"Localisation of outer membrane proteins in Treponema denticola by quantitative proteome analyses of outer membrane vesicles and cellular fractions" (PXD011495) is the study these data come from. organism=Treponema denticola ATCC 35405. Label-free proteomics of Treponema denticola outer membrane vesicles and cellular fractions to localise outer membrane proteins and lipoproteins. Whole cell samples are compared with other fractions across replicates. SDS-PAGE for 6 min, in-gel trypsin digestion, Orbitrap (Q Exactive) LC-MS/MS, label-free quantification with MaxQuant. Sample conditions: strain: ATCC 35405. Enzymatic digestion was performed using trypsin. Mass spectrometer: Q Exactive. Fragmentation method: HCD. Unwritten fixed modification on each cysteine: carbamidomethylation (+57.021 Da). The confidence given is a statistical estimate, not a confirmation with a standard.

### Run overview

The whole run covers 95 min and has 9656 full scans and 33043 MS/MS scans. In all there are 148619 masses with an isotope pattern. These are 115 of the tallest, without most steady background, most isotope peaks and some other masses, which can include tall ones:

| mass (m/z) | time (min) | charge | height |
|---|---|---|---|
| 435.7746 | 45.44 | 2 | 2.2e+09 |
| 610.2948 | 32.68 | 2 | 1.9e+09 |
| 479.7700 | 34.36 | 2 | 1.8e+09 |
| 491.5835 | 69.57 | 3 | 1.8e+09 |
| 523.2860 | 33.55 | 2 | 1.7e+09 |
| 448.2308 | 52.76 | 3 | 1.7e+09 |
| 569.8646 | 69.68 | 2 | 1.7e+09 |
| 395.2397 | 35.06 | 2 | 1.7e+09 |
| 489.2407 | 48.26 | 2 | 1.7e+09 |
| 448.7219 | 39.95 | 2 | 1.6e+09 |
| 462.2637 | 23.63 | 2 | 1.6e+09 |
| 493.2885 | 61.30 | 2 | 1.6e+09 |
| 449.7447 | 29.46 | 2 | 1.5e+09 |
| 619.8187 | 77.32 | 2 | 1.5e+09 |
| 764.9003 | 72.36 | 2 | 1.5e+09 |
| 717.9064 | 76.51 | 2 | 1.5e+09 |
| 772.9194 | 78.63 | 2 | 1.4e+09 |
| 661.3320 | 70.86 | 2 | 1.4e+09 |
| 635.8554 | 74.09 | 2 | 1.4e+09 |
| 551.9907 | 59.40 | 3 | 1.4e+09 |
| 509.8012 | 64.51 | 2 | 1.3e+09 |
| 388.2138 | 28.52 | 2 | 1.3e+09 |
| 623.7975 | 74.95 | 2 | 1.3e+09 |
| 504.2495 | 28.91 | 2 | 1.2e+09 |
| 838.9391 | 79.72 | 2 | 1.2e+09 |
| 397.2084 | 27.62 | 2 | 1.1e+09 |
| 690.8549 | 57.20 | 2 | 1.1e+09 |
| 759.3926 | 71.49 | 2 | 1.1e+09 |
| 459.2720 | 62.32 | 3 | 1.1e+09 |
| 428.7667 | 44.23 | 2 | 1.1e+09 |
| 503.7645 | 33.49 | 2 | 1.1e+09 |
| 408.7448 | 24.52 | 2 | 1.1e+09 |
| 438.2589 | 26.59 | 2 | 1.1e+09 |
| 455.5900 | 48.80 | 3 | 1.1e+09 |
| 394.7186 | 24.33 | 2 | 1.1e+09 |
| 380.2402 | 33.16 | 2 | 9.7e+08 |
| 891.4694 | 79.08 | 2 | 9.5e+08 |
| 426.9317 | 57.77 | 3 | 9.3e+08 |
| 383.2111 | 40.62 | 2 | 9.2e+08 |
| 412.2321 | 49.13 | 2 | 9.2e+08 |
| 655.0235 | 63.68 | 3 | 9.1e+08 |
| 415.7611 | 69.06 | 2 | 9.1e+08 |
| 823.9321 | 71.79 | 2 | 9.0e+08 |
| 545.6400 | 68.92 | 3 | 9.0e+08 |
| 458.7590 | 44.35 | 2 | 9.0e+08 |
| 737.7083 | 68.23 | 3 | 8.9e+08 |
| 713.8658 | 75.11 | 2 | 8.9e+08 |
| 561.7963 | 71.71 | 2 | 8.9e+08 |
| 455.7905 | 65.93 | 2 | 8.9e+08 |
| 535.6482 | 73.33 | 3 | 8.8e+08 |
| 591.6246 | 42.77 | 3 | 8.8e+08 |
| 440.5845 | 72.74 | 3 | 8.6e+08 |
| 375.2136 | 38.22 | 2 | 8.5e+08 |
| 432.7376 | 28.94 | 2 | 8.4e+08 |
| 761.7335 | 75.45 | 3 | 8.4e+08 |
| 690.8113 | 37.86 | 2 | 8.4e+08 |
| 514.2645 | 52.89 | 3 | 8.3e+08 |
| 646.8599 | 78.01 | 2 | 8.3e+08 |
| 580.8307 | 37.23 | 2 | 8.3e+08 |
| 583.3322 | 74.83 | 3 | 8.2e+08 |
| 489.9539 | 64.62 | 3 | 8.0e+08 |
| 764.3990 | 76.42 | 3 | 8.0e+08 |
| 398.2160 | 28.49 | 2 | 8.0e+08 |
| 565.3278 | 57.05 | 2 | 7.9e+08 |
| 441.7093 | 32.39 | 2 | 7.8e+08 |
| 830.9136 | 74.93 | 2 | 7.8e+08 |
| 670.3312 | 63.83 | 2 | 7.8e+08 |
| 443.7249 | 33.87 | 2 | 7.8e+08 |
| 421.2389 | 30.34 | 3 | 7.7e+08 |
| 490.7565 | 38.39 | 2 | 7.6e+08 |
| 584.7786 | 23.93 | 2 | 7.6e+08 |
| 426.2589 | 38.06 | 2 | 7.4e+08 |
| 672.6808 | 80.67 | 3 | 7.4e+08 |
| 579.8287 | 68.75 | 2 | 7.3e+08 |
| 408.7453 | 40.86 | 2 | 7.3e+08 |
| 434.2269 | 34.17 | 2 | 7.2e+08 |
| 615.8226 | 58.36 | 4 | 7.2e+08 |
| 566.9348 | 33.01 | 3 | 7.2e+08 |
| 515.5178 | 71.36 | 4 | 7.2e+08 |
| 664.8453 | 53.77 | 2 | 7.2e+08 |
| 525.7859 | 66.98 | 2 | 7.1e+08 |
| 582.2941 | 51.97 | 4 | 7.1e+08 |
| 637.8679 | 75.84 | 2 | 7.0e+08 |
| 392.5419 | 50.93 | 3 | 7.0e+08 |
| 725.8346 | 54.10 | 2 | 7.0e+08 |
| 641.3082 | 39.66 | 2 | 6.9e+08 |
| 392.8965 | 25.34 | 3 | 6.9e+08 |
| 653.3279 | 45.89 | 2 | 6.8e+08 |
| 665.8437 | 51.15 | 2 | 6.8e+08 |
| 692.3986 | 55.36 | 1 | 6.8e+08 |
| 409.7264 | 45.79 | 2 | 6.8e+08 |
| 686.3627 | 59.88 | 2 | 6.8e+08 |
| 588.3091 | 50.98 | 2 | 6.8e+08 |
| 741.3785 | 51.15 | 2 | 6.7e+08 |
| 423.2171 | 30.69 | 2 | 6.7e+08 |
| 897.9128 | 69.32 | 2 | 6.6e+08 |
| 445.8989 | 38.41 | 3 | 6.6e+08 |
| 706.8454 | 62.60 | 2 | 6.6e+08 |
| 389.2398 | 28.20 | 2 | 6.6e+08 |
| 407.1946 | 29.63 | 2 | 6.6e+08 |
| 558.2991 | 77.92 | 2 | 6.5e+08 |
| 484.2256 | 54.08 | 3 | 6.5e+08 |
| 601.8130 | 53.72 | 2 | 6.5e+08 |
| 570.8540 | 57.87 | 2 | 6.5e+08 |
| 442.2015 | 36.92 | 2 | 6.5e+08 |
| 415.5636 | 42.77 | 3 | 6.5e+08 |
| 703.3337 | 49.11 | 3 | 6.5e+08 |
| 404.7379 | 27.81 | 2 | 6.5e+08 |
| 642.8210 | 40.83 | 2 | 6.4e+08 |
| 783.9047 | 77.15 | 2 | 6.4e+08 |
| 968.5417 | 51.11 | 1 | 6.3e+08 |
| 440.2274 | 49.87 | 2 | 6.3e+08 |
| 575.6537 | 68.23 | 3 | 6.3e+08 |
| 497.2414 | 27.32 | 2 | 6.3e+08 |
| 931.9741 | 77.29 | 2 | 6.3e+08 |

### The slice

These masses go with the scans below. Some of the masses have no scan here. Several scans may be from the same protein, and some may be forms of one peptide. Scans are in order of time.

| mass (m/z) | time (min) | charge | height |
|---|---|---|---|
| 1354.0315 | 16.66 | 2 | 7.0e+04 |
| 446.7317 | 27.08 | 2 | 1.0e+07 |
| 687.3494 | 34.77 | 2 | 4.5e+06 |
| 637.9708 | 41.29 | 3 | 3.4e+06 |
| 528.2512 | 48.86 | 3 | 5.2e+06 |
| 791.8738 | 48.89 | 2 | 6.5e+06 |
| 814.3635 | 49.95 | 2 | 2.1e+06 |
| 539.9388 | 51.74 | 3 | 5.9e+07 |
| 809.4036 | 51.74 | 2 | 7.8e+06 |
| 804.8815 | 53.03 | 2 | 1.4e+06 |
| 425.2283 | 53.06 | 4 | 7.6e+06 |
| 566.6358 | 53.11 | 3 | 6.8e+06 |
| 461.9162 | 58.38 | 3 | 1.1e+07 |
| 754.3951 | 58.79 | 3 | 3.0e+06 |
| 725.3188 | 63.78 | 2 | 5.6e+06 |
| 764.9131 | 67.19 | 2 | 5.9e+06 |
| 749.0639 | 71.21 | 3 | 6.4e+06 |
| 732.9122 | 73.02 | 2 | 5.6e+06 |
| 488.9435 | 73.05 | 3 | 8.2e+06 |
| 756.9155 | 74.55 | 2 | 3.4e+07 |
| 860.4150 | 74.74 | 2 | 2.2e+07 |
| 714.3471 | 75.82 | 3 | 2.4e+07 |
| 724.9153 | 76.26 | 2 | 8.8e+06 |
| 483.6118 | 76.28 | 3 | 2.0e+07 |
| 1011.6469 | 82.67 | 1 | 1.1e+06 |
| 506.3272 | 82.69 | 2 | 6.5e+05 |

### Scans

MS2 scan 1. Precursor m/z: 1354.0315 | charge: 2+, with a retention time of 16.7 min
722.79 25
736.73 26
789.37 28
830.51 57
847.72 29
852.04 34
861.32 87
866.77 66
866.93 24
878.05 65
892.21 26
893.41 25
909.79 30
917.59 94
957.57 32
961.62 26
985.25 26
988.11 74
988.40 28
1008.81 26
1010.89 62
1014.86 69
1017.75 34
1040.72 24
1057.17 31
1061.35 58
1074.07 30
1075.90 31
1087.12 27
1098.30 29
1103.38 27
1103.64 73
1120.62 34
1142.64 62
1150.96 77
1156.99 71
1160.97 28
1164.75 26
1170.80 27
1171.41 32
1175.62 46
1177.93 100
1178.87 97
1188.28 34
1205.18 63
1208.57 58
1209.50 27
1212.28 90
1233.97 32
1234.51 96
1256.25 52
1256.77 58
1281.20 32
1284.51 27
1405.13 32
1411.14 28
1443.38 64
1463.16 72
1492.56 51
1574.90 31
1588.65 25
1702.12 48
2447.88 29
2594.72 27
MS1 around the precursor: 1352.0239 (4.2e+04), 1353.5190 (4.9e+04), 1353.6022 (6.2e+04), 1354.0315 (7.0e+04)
What each peak is: no assignments
Top hit: no confident match

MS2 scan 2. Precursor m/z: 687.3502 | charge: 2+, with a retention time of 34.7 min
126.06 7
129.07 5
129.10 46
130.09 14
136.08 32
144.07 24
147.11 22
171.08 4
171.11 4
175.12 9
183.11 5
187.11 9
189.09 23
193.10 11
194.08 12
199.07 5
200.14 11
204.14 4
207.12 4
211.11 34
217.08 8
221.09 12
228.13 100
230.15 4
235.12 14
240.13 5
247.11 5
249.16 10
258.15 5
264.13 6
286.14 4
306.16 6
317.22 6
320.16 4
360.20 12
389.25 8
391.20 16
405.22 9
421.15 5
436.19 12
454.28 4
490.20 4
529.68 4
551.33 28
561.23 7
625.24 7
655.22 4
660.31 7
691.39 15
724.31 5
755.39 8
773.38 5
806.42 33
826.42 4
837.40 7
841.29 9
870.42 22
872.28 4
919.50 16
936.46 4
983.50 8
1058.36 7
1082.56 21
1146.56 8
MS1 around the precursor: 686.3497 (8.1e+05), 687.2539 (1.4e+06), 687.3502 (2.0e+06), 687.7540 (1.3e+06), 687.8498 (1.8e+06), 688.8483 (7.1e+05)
What each peak is: no assignments
Top hit: unknown

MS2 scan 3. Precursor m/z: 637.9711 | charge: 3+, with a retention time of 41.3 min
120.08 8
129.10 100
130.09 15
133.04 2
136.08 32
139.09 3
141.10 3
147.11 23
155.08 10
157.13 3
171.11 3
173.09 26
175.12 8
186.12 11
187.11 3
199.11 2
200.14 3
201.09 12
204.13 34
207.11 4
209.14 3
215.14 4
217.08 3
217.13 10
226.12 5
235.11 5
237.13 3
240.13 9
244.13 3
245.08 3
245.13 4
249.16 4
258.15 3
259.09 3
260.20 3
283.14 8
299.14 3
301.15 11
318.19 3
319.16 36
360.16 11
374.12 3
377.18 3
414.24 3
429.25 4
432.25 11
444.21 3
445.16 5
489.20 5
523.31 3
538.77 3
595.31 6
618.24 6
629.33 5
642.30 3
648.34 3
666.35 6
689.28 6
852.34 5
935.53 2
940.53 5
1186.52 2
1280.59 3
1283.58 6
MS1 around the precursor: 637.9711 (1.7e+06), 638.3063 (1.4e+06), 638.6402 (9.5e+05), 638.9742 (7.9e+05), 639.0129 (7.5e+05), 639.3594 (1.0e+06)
What each peak is: 147.11 is y1 +K; 204.13 is y2 +G; 319.16 is y3 +N[Deamidated]; 432.25 is y4 +I; 595.31 is y5 +Y; 666.35 is y6 +A; 1186.52 is y10; 1283.58 is y11 +P; 642.30 is y11^2+; 201.09 is b2 +AE; 444.21 is b4 +KD; 629.33 is b6 +GK; 129.10 is y1-H2O; 130.09 is y1-NH3; 186.12 is y2-H2O; 187.11 is y2-NH3; 301.15 is y3-H2O; 414.24 is y4-H2O; 173.09 is a2; 207.11 is internal AY-CO; 217.08 is internal DE-CO; 217.13 is internal PF-CO; 235.11 is internal AY; 240.13 is internal EK-H2O; 244.13 is internal KD; 245.08 is internal DE; 245.13 is internal PF; 258.15 is internal EK; 259.09 is internal EE; 360.16 is internal PFD; 374.12 is internal DEE; 445.16 is internal DEEA; 489.20 is internal PFDE; 689.28 is internal PFDEEA; 120.08 is F immonium; 136.08 is Y immonium
Top hit: AEKDGKPFDEEAYIN[Deamidated]GK, secure
Source protein: Phosphoglycerate kinase (pgk, P62421)

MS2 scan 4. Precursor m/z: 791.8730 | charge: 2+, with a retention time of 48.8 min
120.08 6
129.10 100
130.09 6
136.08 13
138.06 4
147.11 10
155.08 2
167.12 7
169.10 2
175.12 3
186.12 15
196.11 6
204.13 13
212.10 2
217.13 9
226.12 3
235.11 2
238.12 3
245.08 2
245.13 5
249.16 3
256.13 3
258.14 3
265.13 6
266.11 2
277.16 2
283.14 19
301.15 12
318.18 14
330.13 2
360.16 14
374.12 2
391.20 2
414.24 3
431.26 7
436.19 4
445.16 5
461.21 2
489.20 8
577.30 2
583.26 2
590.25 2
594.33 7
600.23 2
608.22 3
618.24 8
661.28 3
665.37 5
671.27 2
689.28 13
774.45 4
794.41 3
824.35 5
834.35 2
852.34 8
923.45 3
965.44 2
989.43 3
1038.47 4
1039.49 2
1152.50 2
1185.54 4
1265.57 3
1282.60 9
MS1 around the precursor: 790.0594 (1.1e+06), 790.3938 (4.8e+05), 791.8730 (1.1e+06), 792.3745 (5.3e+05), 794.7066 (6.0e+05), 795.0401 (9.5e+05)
What each peak is: 147.11 is y1 +K; 204.13 is y2 +G; 318.18 is y3 +N; 431.26 is y4 +I; 594.33 is y5 +Y; 665.37 is y6 +A; 794.41 is y7 +E; 923.45 is y8 +E; 1038.47 is y9 +D; 1185.54 is y10 +F; 1282.60 is y11 +P; 301.15 is b3 +DGK; 989.43 is b9; 1265.57 is b11 +YI; 129.10 is y1-H2O; 130.09 is y1-NH3; 186.12 is y2-H2O; 414.24 is y4-NH3; 577.30 is y5-NH3; 283.14 is b3-H2O; 330.13 is internal EEA; 360.16 is internal PFD; 374.12 is internal DEE; 445.16 is internal DEEA; 489.20 is internal PFDE; 618.24 is internal PFDEE; 689.28 is internal PFDEEA; 120.08 is F immonium; 136.08 is Y immonium
Top hit: DGKPFDEEAYINGK, secure
Source protein: Phosphoglycerate kinase (pgk, P62421)

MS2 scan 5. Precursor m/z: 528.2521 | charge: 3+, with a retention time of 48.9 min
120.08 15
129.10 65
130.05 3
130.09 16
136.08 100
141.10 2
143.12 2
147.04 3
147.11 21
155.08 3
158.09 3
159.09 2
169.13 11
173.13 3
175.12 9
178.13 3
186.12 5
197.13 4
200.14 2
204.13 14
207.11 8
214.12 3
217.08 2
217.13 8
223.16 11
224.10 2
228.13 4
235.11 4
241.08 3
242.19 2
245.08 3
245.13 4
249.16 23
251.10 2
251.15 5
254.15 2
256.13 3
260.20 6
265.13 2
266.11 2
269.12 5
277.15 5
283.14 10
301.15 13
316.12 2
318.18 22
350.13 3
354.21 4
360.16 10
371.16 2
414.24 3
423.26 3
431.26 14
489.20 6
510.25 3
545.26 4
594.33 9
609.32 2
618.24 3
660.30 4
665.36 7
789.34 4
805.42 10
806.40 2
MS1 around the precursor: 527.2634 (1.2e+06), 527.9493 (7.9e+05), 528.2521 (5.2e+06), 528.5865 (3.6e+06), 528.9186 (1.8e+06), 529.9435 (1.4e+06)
The same neutral mass as scan 4, at another charge and at about the same time. The peaks in common include scan 4's b3, y1, y2, y3, y4, y5 and y6.
What each peak is: 147.11 is y1 +K; 204.13 is y2 +G; 318.18 is y3 +N; 431.26 is y4 +I; 594.33 is y5 +Y; 665.36 is y6 +A; 301.15 is b3 +DGK; 660.30 is b6 +PFD; 789.34 is b7 +E; 129.10 is y1-H2O; 130.09 is y1-NH3; 186.12 is y2-H2O; 414.24 is y4-NH3; 283.14 is b3-H2O; 200.14 is internal IN-CO; 207.11 is internal AY-CO; 217.08 is internal DE-CO; 217.13 is internal PF-CO; 228.13 is internal IN; 235.11 is internal AY; 245.08 is internal DE; 245.13 is internal PF; 249.16 is internal YI-CO; 277.15 is internal YI; 360.16 is internal PFD; 489.20 is internal PFDE; 618.24 is internal PFDEE; 120.08 is F immonium; 136.08 is Y immonium
Top hit: DGKPFDEEAYINGK, secure
Source protein: Phosphoglycerate kinase (pgk, P62421)

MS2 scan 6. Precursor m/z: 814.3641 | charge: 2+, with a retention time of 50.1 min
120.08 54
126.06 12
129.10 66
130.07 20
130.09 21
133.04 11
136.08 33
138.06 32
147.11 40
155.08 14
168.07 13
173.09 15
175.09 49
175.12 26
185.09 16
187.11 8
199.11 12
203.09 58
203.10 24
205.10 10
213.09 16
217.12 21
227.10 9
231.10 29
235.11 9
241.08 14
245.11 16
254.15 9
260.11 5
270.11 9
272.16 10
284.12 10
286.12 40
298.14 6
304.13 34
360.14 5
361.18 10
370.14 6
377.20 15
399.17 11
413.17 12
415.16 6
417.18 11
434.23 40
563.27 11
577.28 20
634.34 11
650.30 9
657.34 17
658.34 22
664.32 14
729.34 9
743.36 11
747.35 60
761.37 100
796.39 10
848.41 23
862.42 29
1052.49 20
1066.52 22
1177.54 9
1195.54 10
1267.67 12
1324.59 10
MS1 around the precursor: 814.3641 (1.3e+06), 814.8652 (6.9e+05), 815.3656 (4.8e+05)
What each peak is: no assignments
Top hit: not identified

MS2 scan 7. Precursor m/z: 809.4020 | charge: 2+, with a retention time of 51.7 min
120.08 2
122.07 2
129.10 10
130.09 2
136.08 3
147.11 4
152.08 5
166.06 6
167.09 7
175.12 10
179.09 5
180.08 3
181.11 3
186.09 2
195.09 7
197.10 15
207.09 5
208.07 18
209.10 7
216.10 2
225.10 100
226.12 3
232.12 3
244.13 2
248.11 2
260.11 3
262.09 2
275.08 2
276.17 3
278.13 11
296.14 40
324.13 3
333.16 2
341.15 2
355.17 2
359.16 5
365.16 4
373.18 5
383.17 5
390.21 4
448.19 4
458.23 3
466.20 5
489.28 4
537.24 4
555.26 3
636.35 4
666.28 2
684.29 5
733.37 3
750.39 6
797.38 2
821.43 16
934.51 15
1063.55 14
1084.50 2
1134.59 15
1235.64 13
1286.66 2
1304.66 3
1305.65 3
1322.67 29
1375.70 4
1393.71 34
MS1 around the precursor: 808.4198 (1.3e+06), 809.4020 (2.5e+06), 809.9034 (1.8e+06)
What each peak is: 175.12 is y1 +R; 276.17 is y2 +T; 390.21 is y3 +N; 489.28 is y4 +V; 636.35 is y5 +F; 750.39 is y6 +N; 821.43 is y7 +A; 934.51 is y8 +I; 1063.55 is y9 +E; 1134.59 is y10 +A; 1235.64 is y11 +T; 1322.67 is y12 +S; 1393.71 is y13 +A; 225.10 is b2 +SH; 296.14 is b3 +A; 383.17 is b4 +S; 555.26 is b6 +TA; 684.29 is b7 +E; 797.38 is b8 +I; 373.18 is y3-NH3; 733.37 is y6-NH3; 1304.66 is y12-H2O; 1305.65 is y12-NH3; 1375.70 is y13-H2O; 207.09 is b2-H2O; 278.13 is b3-H2O; 365.16 is b4-H2O; 466.20 is b5-H2O; 537.24 is b6-H2O; 666.28 is b7-H2O; 197.10 is a2; 355.17 is a4; 181.11 is internal HA-CO; 186.09 is internal AN; 209.10 is internal HA; 216.10 is internal NT; 333.16 is internal ANF; 120.08 is F immonium
Top hit: SHASTAEIANFVNTR, secure
Source protein: Phosphoglycerate kinase (pgk, P62421)

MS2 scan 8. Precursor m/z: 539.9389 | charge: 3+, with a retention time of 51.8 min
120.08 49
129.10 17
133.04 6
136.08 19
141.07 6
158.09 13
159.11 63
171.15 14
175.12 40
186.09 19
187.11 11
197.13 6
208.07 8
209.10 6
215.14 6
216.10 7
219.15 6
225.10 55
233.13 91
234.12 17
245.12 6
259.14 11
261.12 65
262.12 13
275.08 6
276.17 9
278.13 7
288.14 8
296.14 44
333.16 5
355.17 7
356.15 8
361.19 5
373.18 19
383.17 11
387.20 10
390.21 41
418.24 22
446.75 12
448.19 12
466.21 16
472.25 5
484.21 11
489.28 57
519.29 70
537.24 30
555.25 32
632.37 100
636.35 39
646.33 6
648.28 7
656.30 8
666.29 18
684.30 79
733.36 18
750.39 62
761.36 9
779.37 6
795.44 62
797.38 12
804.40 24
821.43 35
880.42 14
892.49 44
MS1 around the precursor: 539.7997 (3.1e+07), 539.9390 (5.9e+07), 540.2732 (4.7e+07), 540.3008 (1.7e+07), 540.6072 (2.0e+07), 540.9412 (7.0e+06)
The same neutral mass as scan 7, at another charge and at about the same time. Recurring here: that scan's b8, y1, y2, y3, y4, y5, y6 and y7.
What each peak is: 175.12 is y1 +R; 276.17 is y2 +T; 390.21 is y3 +N; 489.28 is y4 +V; 636.35 is y5 +F; 750.39 is y6 +N; 821.43 is y7 +A; 225.10 is b2 +SH; 296.14 is b3 +A; 383.17 is b4 +S; 484.21 is b5 +T; 555.25 is b6 +A; 684.30 is b7 +E; 797.38 is b8 +I; 158.09 is y1-NH3; 259.14 is y2-NH3; 373.18 is y3-NH3; 472.25 is y4-NH3; 733.36 is y6-NH3; 804.40 is y7-NH3; 466.21 is b5-H2O; 537.24 is b6-H2O; 666.29 is b7-H2O; 779.37 is b8-H2O; 355.17 is a4; 656.30 is a7; 186.09 is internal AN; 209.10 is internal HA; 216.10 is internal NT; 234.12 is internal NF-CO; 262.12 is internal NF; 333.16 is internal ANF; 361.19 is internal NFV; 120.08 is F immonium
Top hit: SHASTAEIANFVNTR, secure
Source protein: Phosphoglycerate kinase (pgk, P62421)

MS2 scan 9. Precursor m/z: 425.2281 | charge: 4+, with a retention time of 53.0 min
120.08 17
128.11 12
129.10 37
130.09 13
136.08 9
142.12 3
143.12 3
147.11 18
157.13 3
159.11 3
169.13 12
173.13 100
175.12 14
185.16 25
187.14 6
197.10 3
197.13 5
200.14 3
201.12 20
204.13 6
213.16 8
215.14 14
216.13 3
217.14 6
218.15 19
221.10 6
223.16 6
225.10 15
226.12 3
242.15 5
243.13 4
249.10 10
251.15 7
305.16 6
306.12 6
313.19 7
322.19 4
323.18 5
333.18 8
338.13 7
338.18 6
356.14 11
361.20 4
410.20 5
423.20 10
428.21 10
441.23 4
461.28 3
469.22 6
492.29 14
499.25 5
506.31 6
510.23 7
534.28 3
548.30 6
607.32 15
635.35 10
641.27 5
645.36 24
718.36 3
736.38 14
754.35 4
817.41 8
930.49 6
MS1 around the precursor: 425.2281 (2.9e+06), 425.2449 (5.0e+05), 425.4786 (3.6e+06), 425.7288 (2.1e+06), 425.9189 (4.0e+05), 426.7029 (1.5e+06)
What each peak is: 147.11 is y1 +K; 218.15 is y2 +A; 333.18 is y3 +D; 461.28 is y4 +K; 548.30 is y5 +S; 645.36 is y6 +P; 323.18 is y6^2+; 817.41 is y8 +GD; 930.49 is y9 +L; 534.28 is y10^2+ +H; 201.12 is b2 +SL; 129.10 is y1-H2O; 130.09 is y1-NH3; 200.14 is y2-H2O; 173.13 is a2; 313.19 is internal PSK; 338.13 is internal MSH-H2O; 338.18 is internal SHL; 356.14 is internal MSH; 423.20 is internal HLGD; 428.21 is internal DPSK; 469.22 is internal LMSH; 499.25 is internal PSKDA
Top hit: SLVLMSHLGDPSKDAK, secure
Source protein: Phosphoglycerate kinase (pgk, P62421)

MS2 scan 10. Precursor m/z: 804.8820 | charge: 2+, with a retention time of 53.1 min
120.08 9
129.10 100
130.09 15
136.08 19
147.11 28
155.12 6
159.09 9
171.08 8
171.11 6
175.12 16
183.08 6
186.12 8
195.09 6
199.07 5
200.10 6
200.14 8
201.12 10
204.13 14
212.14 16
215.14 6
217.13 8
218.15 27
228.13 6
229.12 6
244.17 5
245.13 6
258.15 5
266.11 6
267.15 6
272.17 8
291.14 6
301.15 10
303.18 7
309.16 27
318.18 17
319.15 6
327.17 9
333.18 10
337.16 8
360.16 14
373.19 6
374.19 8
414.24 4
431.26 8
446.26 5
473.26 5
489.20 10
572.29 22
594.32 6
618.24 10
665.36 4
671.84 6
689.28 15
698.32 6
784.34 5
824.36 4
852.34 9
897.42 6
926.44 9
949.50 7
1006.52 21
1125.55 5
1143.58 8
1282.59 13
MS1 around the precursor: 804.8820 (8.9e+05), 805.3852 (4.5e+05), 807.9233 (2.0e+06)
Against scan 5, this peptide measures about 26.01 Da heavier. Recurring here: that scan's y1, y2, y3, y4, y5 and y6. Shifted by that mass: scan 5's b3 to 327.17.
What each peak is: 147.11 is y1 +K; 204.13 is y2 +G; 318.18 is y3 +N; 431.26 is y4 +I; 594.32 is y5 +Y; 665.36 is y6 +A; 1282.59 is y11; 199.07 is b2 +[Delta:H(2)C(2)]-DG; 327.17 is b3 +K; 129.10 is y1-H2O; 130.09 is y1-NH3; 186.12 is y2-H2O; 301.15 is y3-NH3; 414.24 is y4-NH3; 309.16 is b3-H2O; 171.08 is a2; 360.16 is internal PFD; 489.20 is internal PFDE; 618.24 is internal PFDEE; 689.28 is internal PFDEEA; 120.08 is F immonium; 136.08 is Y immonium
Top hit: [Delta:H(2)C(2)]-DGKPFDEEAYINGK, probable
Source protein: Phosphoglycerate kinase (pgk, P62421)

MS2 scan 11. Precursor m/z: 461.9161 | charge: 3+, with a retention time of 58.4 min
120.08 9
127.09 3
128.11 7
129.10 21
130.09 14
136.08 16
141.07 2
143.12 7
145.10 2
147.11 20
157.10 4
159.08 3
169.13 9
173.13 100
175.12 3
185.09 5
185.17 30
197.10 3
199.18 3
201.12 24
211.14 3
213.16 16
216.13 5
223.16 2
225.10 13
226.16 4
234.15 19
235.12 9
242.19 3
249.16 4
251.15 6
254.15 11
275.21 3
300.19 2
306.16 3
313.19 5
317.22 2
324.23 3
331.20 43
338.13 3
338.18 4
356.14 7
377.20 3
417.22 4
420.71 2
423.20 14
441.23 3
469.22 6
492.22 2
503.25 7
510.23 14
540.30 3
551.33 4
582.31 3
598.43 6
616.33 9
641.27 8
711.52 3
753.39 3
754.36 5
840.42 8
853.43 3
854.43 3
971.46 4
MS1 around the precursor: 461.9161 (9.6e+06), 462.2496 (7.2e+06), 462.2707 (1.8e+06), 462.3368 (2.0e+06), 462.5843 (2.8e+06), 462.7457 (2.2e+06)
Against scan 9, this peptide measures about 314.16 Da lighter. The peaks in common include that scan's b2 and y1. Moved by the same mass, divided by the ion's charge: that scan's y5 to 234.15 (y2 here), y6 to 331.20 (y3 here), y8 to 503.25 (y5 here), y9 to 616.33 (y6 here), y10^2+ to 377.20 (y7^2+ here).
What each peak is: 147.11 is y1 +K; 234.15 is y2 +S; 331.20 is y3 +P; 503.25 is y5 +GD; 616.33 is y6 +L; 753.39 is y7 +H; 377.20 is y7^2+; 840.42 is y8 +S; 420.71 is y8^2+; 971.46 is y9 +M; 201.12 is b2 +SL; 300.19 is b3 +V; 129.10 is y1-H2O; 130.09 is y1-NH3; 216.13 is y2-H2O; 313.19 is y3-H2O; 157.10 is y3-H2O^2+; 173.13 is a2; 185.09 is internal PS; 185.17 is internal LV-CO; 197.10 is internal SH-CO; 213.16 is internal LV; 223.16 is internal HL-CO; 225.10 is internal SH; 251.15 is internal HL; 338.13 is internal MSH-H2O; 338.18 is internal SHL; 356.14 is internal MSH; 423.20 is internal HLGD; 469.22 is internal LMSH
Top hit: SLVLMSHLGDPSK, secure
Source protein: Phosphoglycerate kinase (pgk, P62421)

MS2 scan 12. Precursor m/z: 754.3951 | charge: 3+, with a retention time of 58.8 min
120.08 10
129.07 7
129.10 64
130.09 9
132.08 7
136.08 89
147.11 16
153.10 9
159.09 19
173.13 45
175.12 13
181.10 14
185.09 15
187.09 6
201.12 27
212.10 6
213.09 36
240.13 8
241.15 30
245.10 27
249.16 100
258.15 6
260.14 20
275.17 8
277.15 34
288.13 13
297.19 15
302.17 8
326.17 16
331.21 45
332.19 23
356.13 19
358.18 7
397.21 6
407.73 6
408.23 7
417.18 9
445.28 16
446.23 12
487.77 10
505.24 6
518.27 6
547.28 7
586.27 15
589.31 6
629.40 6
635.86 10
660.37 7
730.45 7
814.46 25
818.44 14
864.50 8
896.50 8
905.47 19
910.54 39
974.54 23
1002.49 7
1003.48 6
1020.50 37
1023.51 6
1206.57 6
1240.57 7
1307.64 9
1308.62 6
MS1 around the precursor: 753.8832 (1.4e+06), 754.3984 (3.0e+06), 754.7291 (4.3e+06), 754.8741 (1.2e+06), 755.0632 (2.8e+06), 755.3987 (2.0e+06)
What each peak is: 147.11 is y1 +K; 275.17 is y3 +GA; 332.19 is y4 +G; 445.28 is y5 +I; 629.40 is y7 +AI; 730.45 is y8 +T; 974.54 is y10 +PM[Oxidation]; 487.77 is y10^2+; 635.86 is y13^2+ +PAK; 277.15 is b2 +YL; 129.10 is y1-H2O; 130.09 is y1-NH3; 201.12 is y2-NH3; 258.15 is y3-NH3; 910.54 is y10-CH4SO; 249.16 is a2; 297.19 is internal PAK; 358.18 is internal PM[Oxidation]L; 417.18 is internal PM[Oxidation]TA; 586.27 is internal PM[Oxidation]LNN; 136.08 is Y immonium
Top hit: YLEPM[Oxidation]LNNPAKPM[Oxidation]TAIIGGAK, probable
Source protein: Phosphoglycerate kinase (pgk, P62421)

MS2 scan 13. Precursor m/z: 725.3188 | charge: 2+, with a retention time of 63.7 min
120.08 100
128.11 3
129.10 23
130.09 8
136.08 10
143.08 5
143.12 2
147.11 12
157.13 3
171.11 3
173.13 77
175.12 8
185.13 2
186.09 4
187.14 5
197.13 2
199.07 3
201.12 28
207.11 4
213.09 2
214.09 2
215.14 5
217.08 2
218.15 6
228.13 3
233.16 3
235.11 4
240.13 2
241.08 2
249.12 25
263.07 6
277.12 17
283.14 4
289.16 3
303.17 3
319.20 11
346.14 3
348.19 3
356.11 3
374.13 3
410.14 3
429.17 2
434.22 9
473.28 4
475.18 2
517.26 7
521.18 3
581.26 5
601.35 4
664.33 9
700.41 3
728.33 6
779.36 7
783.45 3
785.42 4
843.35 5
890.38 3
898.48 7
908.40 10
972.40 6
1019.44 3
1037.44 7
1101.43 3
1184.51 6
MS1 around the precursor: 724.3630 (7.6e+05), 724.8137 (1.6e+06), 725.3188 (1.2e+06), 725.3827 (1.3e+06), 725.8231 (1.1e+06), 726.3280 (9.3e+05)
What each peak is: 147.11 is y1 +K; 218.15 is y2 +A; 319.20 is y3 +T; 434.22 is y4 +D; 581.26 is y5 +M[Oxidation]; 728.33 is y6 +F; 843.35 is y7 +D; 972.40 is y8 +E; 201.12 is b2 +SL; 348.19 is b3 +F; 129.10 is y1-H2O; 130.09 is y1-NH3; 517.26 is y5-CH4SO; 664.33 is y6-CH4SO; 779.36 is y7-CH4SO; 908.40 is y8-CH4SO; 1037.44 is y9-CH4SO; 1184.51 is y10-CH4SO; 173.13 is a2; 199.07 is internal DT-H2O; 217.08 is internal DT; 249.12 is internal FE-CO; 263.07 is internal M[Oxidation]D; 277.12 is internal FE; 410.14 is internal DFM[Oxidation]; 120.08 is F immonium
Top hit: SLFEEDFM[Oxidation]DTAK isolated at M+1, secure
Source protein: Phosphoglycerate kinase (pgk, P62421)

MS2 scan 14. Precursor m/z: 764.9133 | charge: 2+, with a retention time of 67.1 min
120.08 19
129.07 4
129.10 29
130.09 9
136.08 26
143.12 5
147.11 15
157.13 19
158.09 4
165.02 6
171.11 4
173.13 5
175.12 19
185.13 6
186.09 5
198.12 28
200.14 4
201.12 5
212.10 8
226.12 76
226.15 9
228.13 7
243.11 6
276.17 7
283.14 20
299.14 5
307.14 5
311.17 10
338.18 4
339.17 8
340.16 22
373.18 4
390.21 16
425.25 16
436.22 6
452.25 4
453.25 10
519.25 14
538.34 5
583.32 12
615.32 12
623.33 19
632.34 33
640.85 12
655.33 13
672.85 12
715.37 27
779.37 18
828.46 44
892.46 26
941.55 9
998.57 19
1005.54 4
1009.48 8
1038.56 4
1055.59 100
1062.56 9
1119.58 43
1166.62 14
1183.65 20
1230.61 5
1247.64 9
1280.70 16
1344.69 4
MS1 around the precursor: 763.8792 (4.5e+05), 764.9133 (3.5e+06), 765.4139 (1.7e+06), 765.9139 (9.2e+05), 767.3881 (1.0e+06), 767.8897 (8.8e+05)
What each peak is: 175.12 is y1 +R; 276.17 is y2 +T; 390.21 is y3 +N; 519.25 is y4 +E; 632.34 is y5 +L; 779.37 is y6 +M[Oxidation]; 892.46 is y7 +L; 1005.54 is y8 +I; 1062.56 is y9 +G; 1119.58 is y10 +G; 1247.64 is y11 +Q; 1344.69 is y12 +P; 672.85 is y12^2+; 185.13 is b2 +AL; 158.09 is y1-NH3; 373.18 is y3-NH3; 715.37 is y6-CH4SO; 828.46 is y7-CH4SO; 941.55 is y8-CH4SO; 998.57 is y9-CH4SO; 1055.59 is y10-CH4SO; 1183.65 is y11-CH4SO; 1230.61 is y11-NH3; 1280.70 is y12-CH4SO; 640.85 is y12-CH4SO^2+; 157.13 is a2; 228.13 is internal GGI; 243.11 is internal QGG; 283.14 is internal PQG; 340.16 is internal PQGG; 453.25 is internal PQGGI
Top hit: ALPQGGILM[Oxidation]LENTR, secure
Source protein: Phosphoglycerate kinase (pgk, P62421)

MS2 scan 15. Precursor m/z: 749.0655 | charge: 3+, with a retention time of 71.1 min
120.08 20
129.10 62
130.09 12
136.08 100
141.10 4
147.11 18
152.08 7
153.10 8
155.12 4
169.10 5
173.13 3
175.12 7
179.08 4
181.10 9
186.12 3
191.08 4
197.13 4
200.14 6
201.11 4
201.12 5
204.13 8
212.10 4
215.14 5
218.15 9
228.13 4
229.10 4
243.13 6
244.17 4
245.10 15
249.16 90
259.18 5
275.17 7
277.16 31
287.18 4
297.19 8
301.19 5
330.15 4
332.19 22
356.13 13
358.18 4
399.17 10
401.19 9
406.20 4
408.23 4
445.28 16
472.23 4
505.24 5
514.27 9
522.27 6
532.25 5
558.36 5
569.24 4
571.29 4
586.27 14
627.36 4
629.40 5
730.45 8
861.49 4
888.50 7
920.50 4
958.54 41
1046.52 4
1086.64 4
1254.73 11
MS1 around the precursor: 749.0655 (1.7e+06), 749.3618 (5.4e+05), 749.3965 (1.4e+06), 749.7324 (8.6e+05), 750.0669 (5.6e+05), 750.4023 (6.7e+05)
Compared with scan 12, this peptide measures about 15.99 Da lighter. The peaks in common include scan 12's b2, y1, y3, y4, y5, y7 and y8. Moved by the same mass: that scan's y10 to 958.54.
What each peak is: 147.11 is y1 +K; 218.15 is y2 +A; 275.17 is y3 +G; 332.19 is y4 +G; 445.28 is y5 +I; 558.36 is y6 +I; 629.40 is y7 +A; 730.45 is y8 +T; 861.49 is y9 +M; 958.54 is y10 +P; 1086.64 is y11 +K; 1254.73 is y13 +PA; 920.50 is y18^2+; 277.16 is b2 +YL; 406.20 is b3 +E; 129.10 is y1-H2O; 130.09 is y1-NH3; 200.14 is y2-H2O; 201.12 is y2-NH3; 888.50 is y18-CH4SO^2+; 249.16 is a2; 141.10 is internal PA-CO; 169.10 is internal PA; 212.10 is internal NP; 215.14 is internal LE-CO; 228.13 is internal LN; 243.13 is internal LE; 245.10 is internal PM[Oxidation]; 297.19 is internal PAK; 330.15 is internal PMT; 358.18 is internal PM[Oxidation]L; 401.19 is internal PMTA; 514.27 is internal PMTAI; 586.27 is internal PM[Oxidation]LNN; 627.36 is internal PMTAII; 136.08 is Y immonium
Top hit: YLEPM[Oxidation]LNNPAKPMTAIIGGAK, secure
Source protein: Phosphoglycerate kinase (pgk, P62421)

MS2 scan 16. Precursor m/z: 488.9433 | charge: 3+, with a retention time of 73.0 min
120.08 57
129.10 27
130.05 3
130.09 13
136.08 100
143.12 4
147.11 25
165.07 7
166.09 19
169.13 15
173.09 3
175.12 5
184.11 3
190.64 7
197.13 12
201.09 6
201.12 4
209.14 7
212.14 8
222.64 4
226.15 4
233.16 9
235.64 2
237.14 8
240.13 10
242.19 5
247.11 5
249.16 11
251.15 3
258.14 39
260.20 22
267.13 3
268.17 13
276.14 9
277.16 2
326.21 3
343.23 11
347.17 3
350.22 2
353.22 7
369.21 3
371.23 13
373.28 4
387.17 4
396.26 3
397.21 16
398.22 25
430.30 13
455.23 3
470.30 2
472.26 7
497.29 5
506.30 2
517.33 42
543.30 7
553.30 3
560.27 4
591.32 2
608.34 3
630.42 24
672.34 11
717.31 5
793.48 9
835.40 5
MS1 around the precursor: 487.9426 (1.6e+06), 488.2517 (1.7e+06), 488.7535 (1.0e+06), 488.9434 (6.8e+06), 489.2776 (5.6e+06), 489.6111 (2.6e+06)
What each peak is: 147.11 is y1 +K; 260.20 is y2 +L; 373.28 is y3 +L; 430.30 is y4 +G; 517.33 is y5 +S; 630.42 is y6 +L; 793.48 is y7 +Y; 497.29 is y9^2+ +AE; 276.14 is b2 +M[Oxidation]K; 472.26 is b4 +PV; 543.30 is b5 +A; 672.34 is b6 +E; 835.40 is b7 +Y; 129.10 is y1-H2O; 130.09 is y1-NH3; 242.19 is y2-H2O; 212.14 is b2-CH4SO; 455.23 is b4-NH3; 608.34 is b6-CH4SO; 169.13 is internal PV-CO; 173.09 is internal AE-CO; 197.13 is internal PV; 201.09 is internal AE; 201.12 is internal LS; 226.15 is internal KP; 240.13 is internal LSG-H2O; 249.16 is internal YL-CO; 258.14 is internal LSG; 268.17 is internal PVA; 277.16 is internal YL; 371.23 is internal LSGL; 396.26 is internal KPVA; 397.21 is internal PVAE; 560.27 is internal PVAEY; 136.08 is Y immonium
Top hit: M[Oxidation]KPVAEYLSGLLK, secure
Source protein: Phosphoglycerate kinase (pgk, P62421)

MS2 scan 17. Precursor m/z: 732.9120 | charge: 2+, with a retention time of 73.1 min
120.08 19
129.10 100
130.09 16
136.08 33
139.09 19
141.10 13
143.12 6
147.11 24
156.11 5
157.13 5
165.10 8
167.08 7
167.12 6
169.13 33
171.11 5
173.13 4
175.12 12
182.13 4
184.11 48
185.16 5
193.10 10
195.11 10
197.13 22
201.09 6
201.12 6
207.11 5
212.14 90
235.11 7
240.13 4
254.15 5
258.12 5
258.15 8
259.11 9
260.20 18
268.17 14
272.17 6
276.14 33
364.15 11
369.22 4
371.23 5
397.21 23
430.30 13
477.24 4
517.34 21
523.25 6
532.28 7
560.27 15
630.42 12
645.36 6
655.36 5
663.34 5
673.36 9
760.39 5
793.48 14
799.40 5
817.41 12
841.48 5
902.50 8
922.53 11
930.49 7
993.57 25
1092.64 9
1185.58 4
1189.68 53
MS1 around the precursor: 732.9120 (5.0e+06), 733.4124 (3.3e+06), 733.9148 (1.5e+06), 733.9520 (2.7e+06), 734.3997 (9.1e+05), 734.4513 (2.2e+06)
The same neutral mass as scan 16, in a different charge state and at about the same time. The peaks in common include that scan's b2, y1, y2, y4, y5, y6 and y7.
What each peak is: 147.11 is y1 +K; 260.20 is y2 +L; 430.30 is y4 +GL; 517.34 is y5 +S; 630.42 is y6 +L; 793.48 is y7 +Y; 922.53 is y8 +E; 993.57 is y9 +A; 1189.68 is y11 +PV; 276.14 is b2 +M[Oxidation]K; 129.10 is y1-H2O; 130.09 is y1-NH3; 212.14 is b2-CH4SO; 259.11 is b2-NH3; 268.17 is internal PVA; 364.15 is internal AEY; 371.23 is internal LSGL; 397.21 is internal PVAE; 477.24 is internal AEYL; 560.27 is internal PVAEY; 673.36 is internal PVAEYL; 136.08 is Y immonium
Top hit: M[Oxidation]KPVAEYLSGLLK, secure
Source protein: Phosphoglycerate kinase (pgk, P62421)

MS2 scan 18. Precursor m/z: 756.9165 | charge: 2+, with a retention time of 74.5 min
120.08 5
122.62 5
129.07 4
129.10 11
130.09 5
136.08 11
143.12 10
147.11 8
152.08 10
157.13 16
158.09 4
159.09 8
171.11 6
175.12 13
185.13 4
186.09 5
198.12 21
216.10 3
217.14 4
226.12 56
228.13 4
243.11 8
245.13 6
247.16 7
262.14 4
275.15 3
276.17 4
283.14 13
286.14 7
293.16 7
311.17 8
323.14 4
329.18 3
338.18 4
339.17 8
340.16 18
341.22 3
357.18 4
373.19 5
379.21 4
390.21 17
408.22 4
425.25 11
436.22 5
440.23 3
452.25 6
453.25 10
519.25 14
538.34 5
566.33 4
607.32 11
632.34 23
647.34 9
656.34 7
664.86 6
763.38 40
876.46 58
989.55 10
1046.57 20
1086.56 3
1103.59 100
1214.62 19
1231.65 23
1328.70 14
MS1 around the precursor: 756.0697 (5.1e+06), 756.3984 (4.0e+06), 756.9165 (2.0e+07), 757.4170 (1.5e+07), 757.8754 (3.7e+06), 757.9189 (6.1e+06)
Against scan 14, the neutral mass is about 15.99 Da lighter. The peaks in common include that scan's b2, y1, y2, y3, y4 and y5. Moved by the same mass: scan 14's y6 to 763.38, y7 to 876.46, y8 to 989.55, y9 to 1046.57, y10 to 1103.59.
What each peak is: 175.12 is y1 +R; 276.17 is y2 +T; 390.21 is y3 +N; 519.25 is y4 +E; 632.34 is y5 +L; 763.38 is y6 +M; 876.46 is y7 +L; 989.55 is y8 +I; 1046.57 is y9 +G; 1103.59 is y10 +G; 1231.65 is y11 +Q; 1328.70 is y12 +P; 664.86 is y12^2+; 185.13 is b2 +AL; 158.09 is y1-NH3; 373.19 is y3-NH3; 1086.56 is y10-NH3; 1214.62 is y11-NH3; 607.32 is y11-H2O^2+; 656.34 is y12-NH3^2+; 157.13 is a2; 143.12 is internal GI-CO; 171.11 is internal GI; 186.09 is internal QG; 198.12 is internal PQ-CO; 216.10 is internal NT; 217.14 is internal LM-CO; 226.12 is internal PQ; 228.13 is internal GGI; 243.11 is internal QGG; 245.13 is internal LM; 283.14 is internal PQG; 340.16 is internal PQGG; 341.22 is internal GGIL; 453.25 is internal PQGGI; 566.33 is internal PQGGIL
Top hit: ALPQGGILMLENTR, secure
Source protein: Phosphoglycerate kinase (pgk, P62421)

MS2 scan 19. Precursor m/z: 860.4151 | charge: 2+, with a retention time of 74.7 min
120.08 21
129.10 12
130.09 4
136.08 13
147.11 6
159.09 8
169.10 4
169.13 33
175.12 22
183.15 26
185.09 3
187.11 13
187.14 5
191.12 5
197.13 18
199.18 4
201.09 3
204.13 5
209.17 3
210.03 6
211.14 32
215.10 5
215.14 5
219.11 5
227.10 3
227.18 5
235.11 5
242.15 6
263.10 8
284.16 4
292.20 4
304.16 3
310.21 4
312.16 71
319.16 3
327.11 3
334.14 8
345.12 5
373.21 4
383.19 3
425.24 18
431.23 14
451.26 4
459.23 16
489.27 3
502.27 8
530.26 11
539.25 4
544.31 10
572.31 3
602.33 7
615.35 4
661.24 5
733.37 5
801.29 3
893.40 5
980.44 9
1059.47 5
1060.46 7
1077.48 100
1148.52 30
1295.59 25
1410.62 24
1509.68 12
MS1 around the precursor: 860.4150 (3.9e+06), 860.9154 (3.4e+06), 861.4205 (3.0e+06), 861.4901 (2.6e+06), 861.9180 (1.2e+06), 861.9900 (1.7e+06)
What each peak is: 175.12 is y1 +R; 304.16 is y2 +E; 602.33 is y5 +GQL; 733.37 is y6 +M; 893.40 is y7 +C; 980.44 is y8 +S; 1077.48 is y9 +P; 539.25 is y9^2+; 1148.52 is y10 +A; 1295.59 is y11 +F; 1410.62 is y12 +D; 1509.68 is y13 +V; 211.14 is b2 +LP; 310.21 is b3 +V; 425.24 is b4 +D; 572.31 is b5 +F; 1059.47 is y9-H2O; 1060.46 is y9-NH3; 292.20 is b3-H2O; 183.15 is a2; 544.31 is a5; 169.10 is internal AP; 169.13 is internal PV-CO; 185.09 is internal PS; 187.11 is internal VD-CO; 191.12 is internal FA-CO; 197.13 is internal PV; 215.10 is internal VD; 219.11 is internal FA; 235.11 is internal DF-CO; 242.15 is internal QL; 263.10 is internal DF; 312.16 is internal PVD; 327.11 is internal PSC-H2O; 334.14 is internal DFA; 345.12 is internal PSC; 459.23 is internal PVDF; 530.26 is internal PVDFA; 661.24 is internal PSCMGQ; 120.08 is F immonium
Top hit: LPVDFAPSCMGQLER, secure
Source protein: Phosphoglycerate kinase (pgk, P62421)

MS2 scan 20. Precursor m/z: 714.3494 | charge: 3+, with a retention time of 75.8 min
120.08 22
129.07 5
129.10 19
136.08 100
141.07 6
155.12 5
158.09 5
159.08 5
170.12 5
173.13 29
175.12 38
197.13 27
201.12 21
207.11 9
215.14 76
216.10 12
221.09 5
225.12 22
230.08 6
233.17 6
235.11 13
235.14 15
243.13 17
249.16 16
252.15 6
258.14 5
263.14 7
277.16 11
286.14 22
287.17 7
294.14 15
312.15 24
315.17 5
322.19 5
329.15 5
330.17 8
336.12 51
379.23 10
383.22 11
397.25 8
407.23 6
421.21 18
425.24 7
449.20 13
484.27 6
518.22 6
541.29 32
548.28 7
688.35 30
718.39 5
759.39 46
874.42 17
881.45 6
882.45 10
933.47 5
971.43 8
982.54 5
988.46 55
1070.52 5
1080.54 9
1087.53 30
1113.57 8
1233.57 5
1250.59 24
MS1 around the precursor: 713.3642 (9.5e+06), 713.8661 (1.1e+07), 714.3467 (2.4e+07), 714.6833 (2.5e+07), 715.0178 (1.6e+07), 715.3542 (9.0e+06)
What each peak is: 175.12 is y1 +R; 383.22 is y3 +AH; 484.27 is y4 +T; 541.29 is y5 +G; 688.35 is y6 +F; 759.39 is y7 +A; 874.42 is y8 +D; 988.46 is y9 +N; 1087.53 is y10 +V; 1250.59 is y11 +Y; 243.13 is b2 +EL; 330.17 is b3 +S; 158.09 is y1-NH3; 971.43 is y9-NH3; 1233.57 is y11-NH3; 225.12 is b2-H2O; 425.24 is b4-H2O; 215.14 is a2; 141.07 is internal GT-H2O; 159.08 is internal GT; 173.13 is internal LS-CO; 201.12 is internal LS; 221.09 is internal YG; 230.08 is internal ND; 235.14 is internal YV-CO; 249.16 is internal LY-CO; 263.14 is internal YV; 277.16 is internal LY; 286.14 is internal GDI; 329.15 is internal VND; 336.12 is internal YGD; 421.21 is internal SLYG; 449.20 is internal LYGD; 120.08 is F immonium; 136.08 is Y immonium
Top hit: ELSLYGDIYVNDAFGTAHR, secure
Source protein: Phosphoglycerate kinase (pgk, P62421)

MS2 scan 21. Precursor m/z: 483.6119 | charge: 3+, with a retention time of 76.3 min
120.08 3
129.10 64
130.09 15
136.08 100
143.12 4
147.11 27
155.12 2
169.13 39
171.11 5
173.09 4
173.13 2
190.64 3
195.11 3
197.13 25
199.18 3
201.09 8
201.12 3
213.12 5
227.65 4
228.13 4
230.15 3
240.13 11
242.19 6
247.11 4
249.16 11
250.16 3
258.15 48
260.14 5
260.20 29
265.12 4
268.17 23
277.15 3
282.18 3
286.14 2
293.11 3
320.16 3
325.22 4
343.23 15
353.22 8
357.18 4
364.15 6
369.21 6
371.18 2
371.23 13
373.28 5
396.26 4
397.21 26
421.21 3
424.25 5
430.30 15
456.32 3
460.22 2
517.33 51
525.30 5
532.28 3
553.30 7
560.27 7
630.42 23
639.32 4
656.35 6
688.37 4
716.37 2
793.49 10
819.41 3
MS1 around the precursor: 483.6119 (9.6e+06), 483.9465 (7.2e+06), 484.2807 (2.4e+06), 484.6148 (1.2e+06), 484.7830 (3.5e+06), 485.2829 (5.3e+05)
Against scan 16, this peptide measures about 15.99 Da lighter. Shared peaks include that scan's y1, y2, y3, y4, y5, y6 and y7. Shifted by that mass: that scan's b2 to 260.14, b6 to 656.35, b7 to 819.41.
What each peak is: 147.11 is y1 +K; 260.20 is y2 +L; 373.28 is y3 +L; 430.30 is y4 +G; 517.33 is y5 +S; 630.42 is y6 +L; 793.49 is y7 +Y; 260.14 is b2 +MK; 656.35 is b6; 819.41 is b7 +Y; 129.10 is y1-H2O; 130.09 is y1-NH3; 242.19 is y2-H2O; 639.32 is b6-NH3; 320.16 is b6-NH3^2+; 143.12 is internal VA-CO; 169.13 is internal PV-CO; 171.11 is internal VA; 173.09 is internal AE-CO; 173.13 is internal LS-CO; 197.13 is internal PV; 201.09 is internal AE; 201.12 is internal LS; 240.13 is internal LSG-H2O; 249.16 is internal YL-CO; 258.15 is internal LSG; 265.12 is internal EY-CO; 268.17 is internal PVA; 277.15 is internal YL; 293.11 is internal EY; 325.22 is internal KPV; 364.15 is internal AEY; 371.23 is internal LSGL; 396.26 is internal KPVA; 397.21 is internal PVAE; 421.21 is internal YLSG; 560.27 is internal PVAEY; 136.08 is Y immonium
Top hit: MKPVAEYLSGLLK, secure
Source protein: Phosphoglycerate kinase (pgk, P62421)

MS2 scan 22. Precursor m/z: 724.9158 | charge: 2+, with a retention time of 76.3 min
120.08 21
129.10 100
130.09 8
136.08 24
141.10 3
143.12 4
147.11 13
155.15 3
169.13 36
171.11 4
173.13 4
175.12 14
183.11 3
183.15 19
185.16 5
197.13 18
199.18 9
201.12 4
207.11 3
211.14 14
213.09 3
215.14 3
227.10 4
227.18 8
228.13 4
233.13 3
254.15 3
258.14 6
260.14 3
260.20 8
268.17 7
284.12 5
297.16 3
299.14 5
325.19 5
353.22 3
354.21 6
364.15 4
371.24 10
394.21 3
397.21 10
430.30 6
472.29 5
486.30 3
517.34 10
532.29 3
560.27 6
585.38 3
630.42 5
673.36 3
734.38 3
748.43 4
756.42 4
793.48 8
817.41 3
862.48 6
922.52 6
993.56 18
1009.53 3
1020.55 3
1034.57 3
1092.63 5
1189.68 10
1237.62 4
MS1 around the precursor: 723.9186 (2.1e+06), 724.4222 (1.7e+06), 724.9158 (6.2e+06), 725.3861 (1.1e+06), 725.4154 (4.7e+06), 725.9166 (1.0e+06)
The same neutral mass as scan 21, in a different charge state and at about the same time. Recurring here: that scan's b2, y1, y2, y4, y5, y6 and y7.
What each peak is: 147.11 is y1 +K; 260.20 is y2 +L; 430.30 is y4 +GL; 517.34 is y5 +S; 630.42 is y6 +L; 793.48 is y7 +Y; 922.52 is y8 +E; 993.56 is y9 +A; 1092.63 is y10 +V; 1189.68 is y11 +P; 260.14 is b2 +MK; 129.10 is y1-H2O; 130.09 is y1-NH3; 258.14 is internal LSG; 268.17 is internal PVA; 364.15 is internal AEY; 397.21 is internal PVAE; 560.27 is internal PVAEY; 136.08 is Y immonium
Top hit: MKPVAEYLSGLLK, secure
Source protein: Phosphoglycerate kinase (pgk, P62421)

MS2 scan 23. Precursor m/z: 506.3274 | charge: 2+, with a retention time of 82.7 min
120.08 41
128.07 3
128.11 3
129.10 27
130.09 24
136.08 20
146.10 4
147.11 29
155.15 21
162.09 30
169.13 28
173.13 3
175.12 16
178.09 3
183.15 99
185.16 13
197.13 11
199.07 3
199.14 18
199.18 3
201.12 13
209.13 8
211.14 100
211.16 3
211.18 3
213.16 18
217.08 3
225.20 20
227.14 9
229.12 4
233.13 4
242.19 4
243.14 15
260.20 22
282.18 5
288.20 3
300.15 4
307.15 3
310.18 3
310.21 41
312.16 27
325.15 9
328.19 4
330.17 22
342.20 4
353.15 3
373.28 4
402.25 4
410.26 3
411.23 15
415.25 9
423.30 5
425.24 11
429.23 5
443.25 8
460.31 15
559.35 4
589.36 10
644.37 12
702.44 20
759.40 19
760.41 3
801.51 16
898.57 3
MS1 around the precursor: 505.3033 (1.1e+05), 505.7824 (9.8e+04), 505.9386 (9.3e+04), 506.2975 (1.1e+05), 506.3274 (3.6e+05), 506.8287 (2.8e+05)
What each peak is: 147.11 is y1 +K; 260.20 is y2 +L; 373.28 is y3 +L; 460.31 is y4 +S; 589.36 is y5 +E; 702.44 is y6 +L; 801.51 is y7 +V; 211.14 is b2 +[Delta:H(2)C(2)]-IA; 310.21 is b3 +V; 423.30 is b4 +L; 129.10 is y1-H2O; 130.09 is y1-NH3; 242.19 is y2-H2O; 183.15 is a2; 173.13 is internal SL-CO; 185.16 is internal VL-CO; 199.07 is internal ES-H2O; 201.12 is internal SL; 213.16 is internal VL; 217.08 is internal ES; 243.14 is internal LE; 312.16 is internal LES-H2O; 330.17 is internal LES; 342.20 is internal VLE; 429.23 is internal VLES; 443.25 is internal LESL
Top hit: [Delta:H(2)C(2)]-IAVLESLLK, probable
Source protein: Phosphoglycerate kinase (pgk, P62421)

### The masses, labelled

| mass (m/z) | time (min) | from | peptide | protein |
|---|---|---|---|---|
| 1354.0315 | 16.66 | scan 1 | unlabelled | - |
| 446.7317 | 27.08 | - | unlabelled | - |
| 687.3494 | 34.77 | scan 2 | unlabelled | - |
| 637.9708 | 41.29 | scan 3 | AEKDGKPFDEEAYIN[Deamidated]GK | pgk |
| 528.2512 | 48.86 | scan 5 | DGKPFDEEAYINGK | pgk |
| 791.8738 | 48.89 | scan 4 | DGKPFDEEAYINGK | pgk |
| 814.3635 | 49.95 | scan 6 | unlabelled | - |
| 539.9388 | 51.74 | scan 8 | SHASTAEIANFVNTR | pgk |
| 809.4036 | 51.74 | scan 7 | SHASTAEIANFVNTR | pgk |
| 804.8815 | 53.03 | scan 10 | [Delta:H(2)C(2)]-DGKPFDEEAYINGK | pgk |
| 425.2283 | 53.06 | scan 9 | SLVLMSHLGDPSKDAK | pgk |
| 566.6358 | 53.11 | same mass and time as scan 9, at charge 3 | SLVLMSHLGDPSKDAK | pgk |
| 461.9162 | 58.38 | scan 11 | SLVLMSHLGDPSK | pgk |
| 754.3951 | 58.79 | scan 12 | YLEPM[Oxidation]LNNPAKPM[Oxidation]TAIIGGAK | pgk |
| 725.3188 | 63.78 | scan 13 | SLFEEDFM[Oxidation]DTAK isolated at M+1 | pgk |
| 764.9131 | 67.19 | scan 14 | ALPQGGILM[Oxidation]LENTR | pgk |
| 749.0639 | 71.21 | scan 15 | YLEPM[Oxidation]LNNPAKPMTAIIGGAK | pgk |
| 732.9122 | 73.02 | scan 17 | M[Oxidation]KPVAEYLSGLLK | pgk |
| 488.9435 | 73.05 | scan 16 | M[Oxidation]KPVAEYLSGLLK | pgk |
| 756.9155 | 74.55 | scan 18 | ALPQGGILMLENTR | pgk |
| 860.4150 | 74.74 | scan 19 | LPVDFAPSCMGQLER | pgk |
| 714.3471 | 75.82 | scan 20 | ELSLYGDIYVNDAFGTAHR | pgk |
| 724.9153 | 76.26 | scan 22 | MKPVAEYLSGLLK | pgk |
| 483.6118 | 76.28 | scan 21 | MKPVAEYLSGLLK | pgk |
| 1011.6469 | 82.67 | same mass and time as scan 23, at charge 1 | [Delta:H(2)C(2)]-IAVLESLLK | pgk |
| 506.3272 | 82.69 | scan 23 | [Delta:H(2)C(2)]-IAVLESLLK | pgk |

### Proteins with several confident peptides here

- Scans 3, 4, 5, 7, 8, 9, 10, 11, 12, 13, 14, 15, 16, 17, 18, 19, 20, 21, 22 and 23: 12 peptides of Phosphoglycerate kinase (pgk, P62421). These scans cover residues 53-68, 74-90, 93-120, 123-136, 155-188, 200-220, 225-233 and 259-270 of its 419 residues.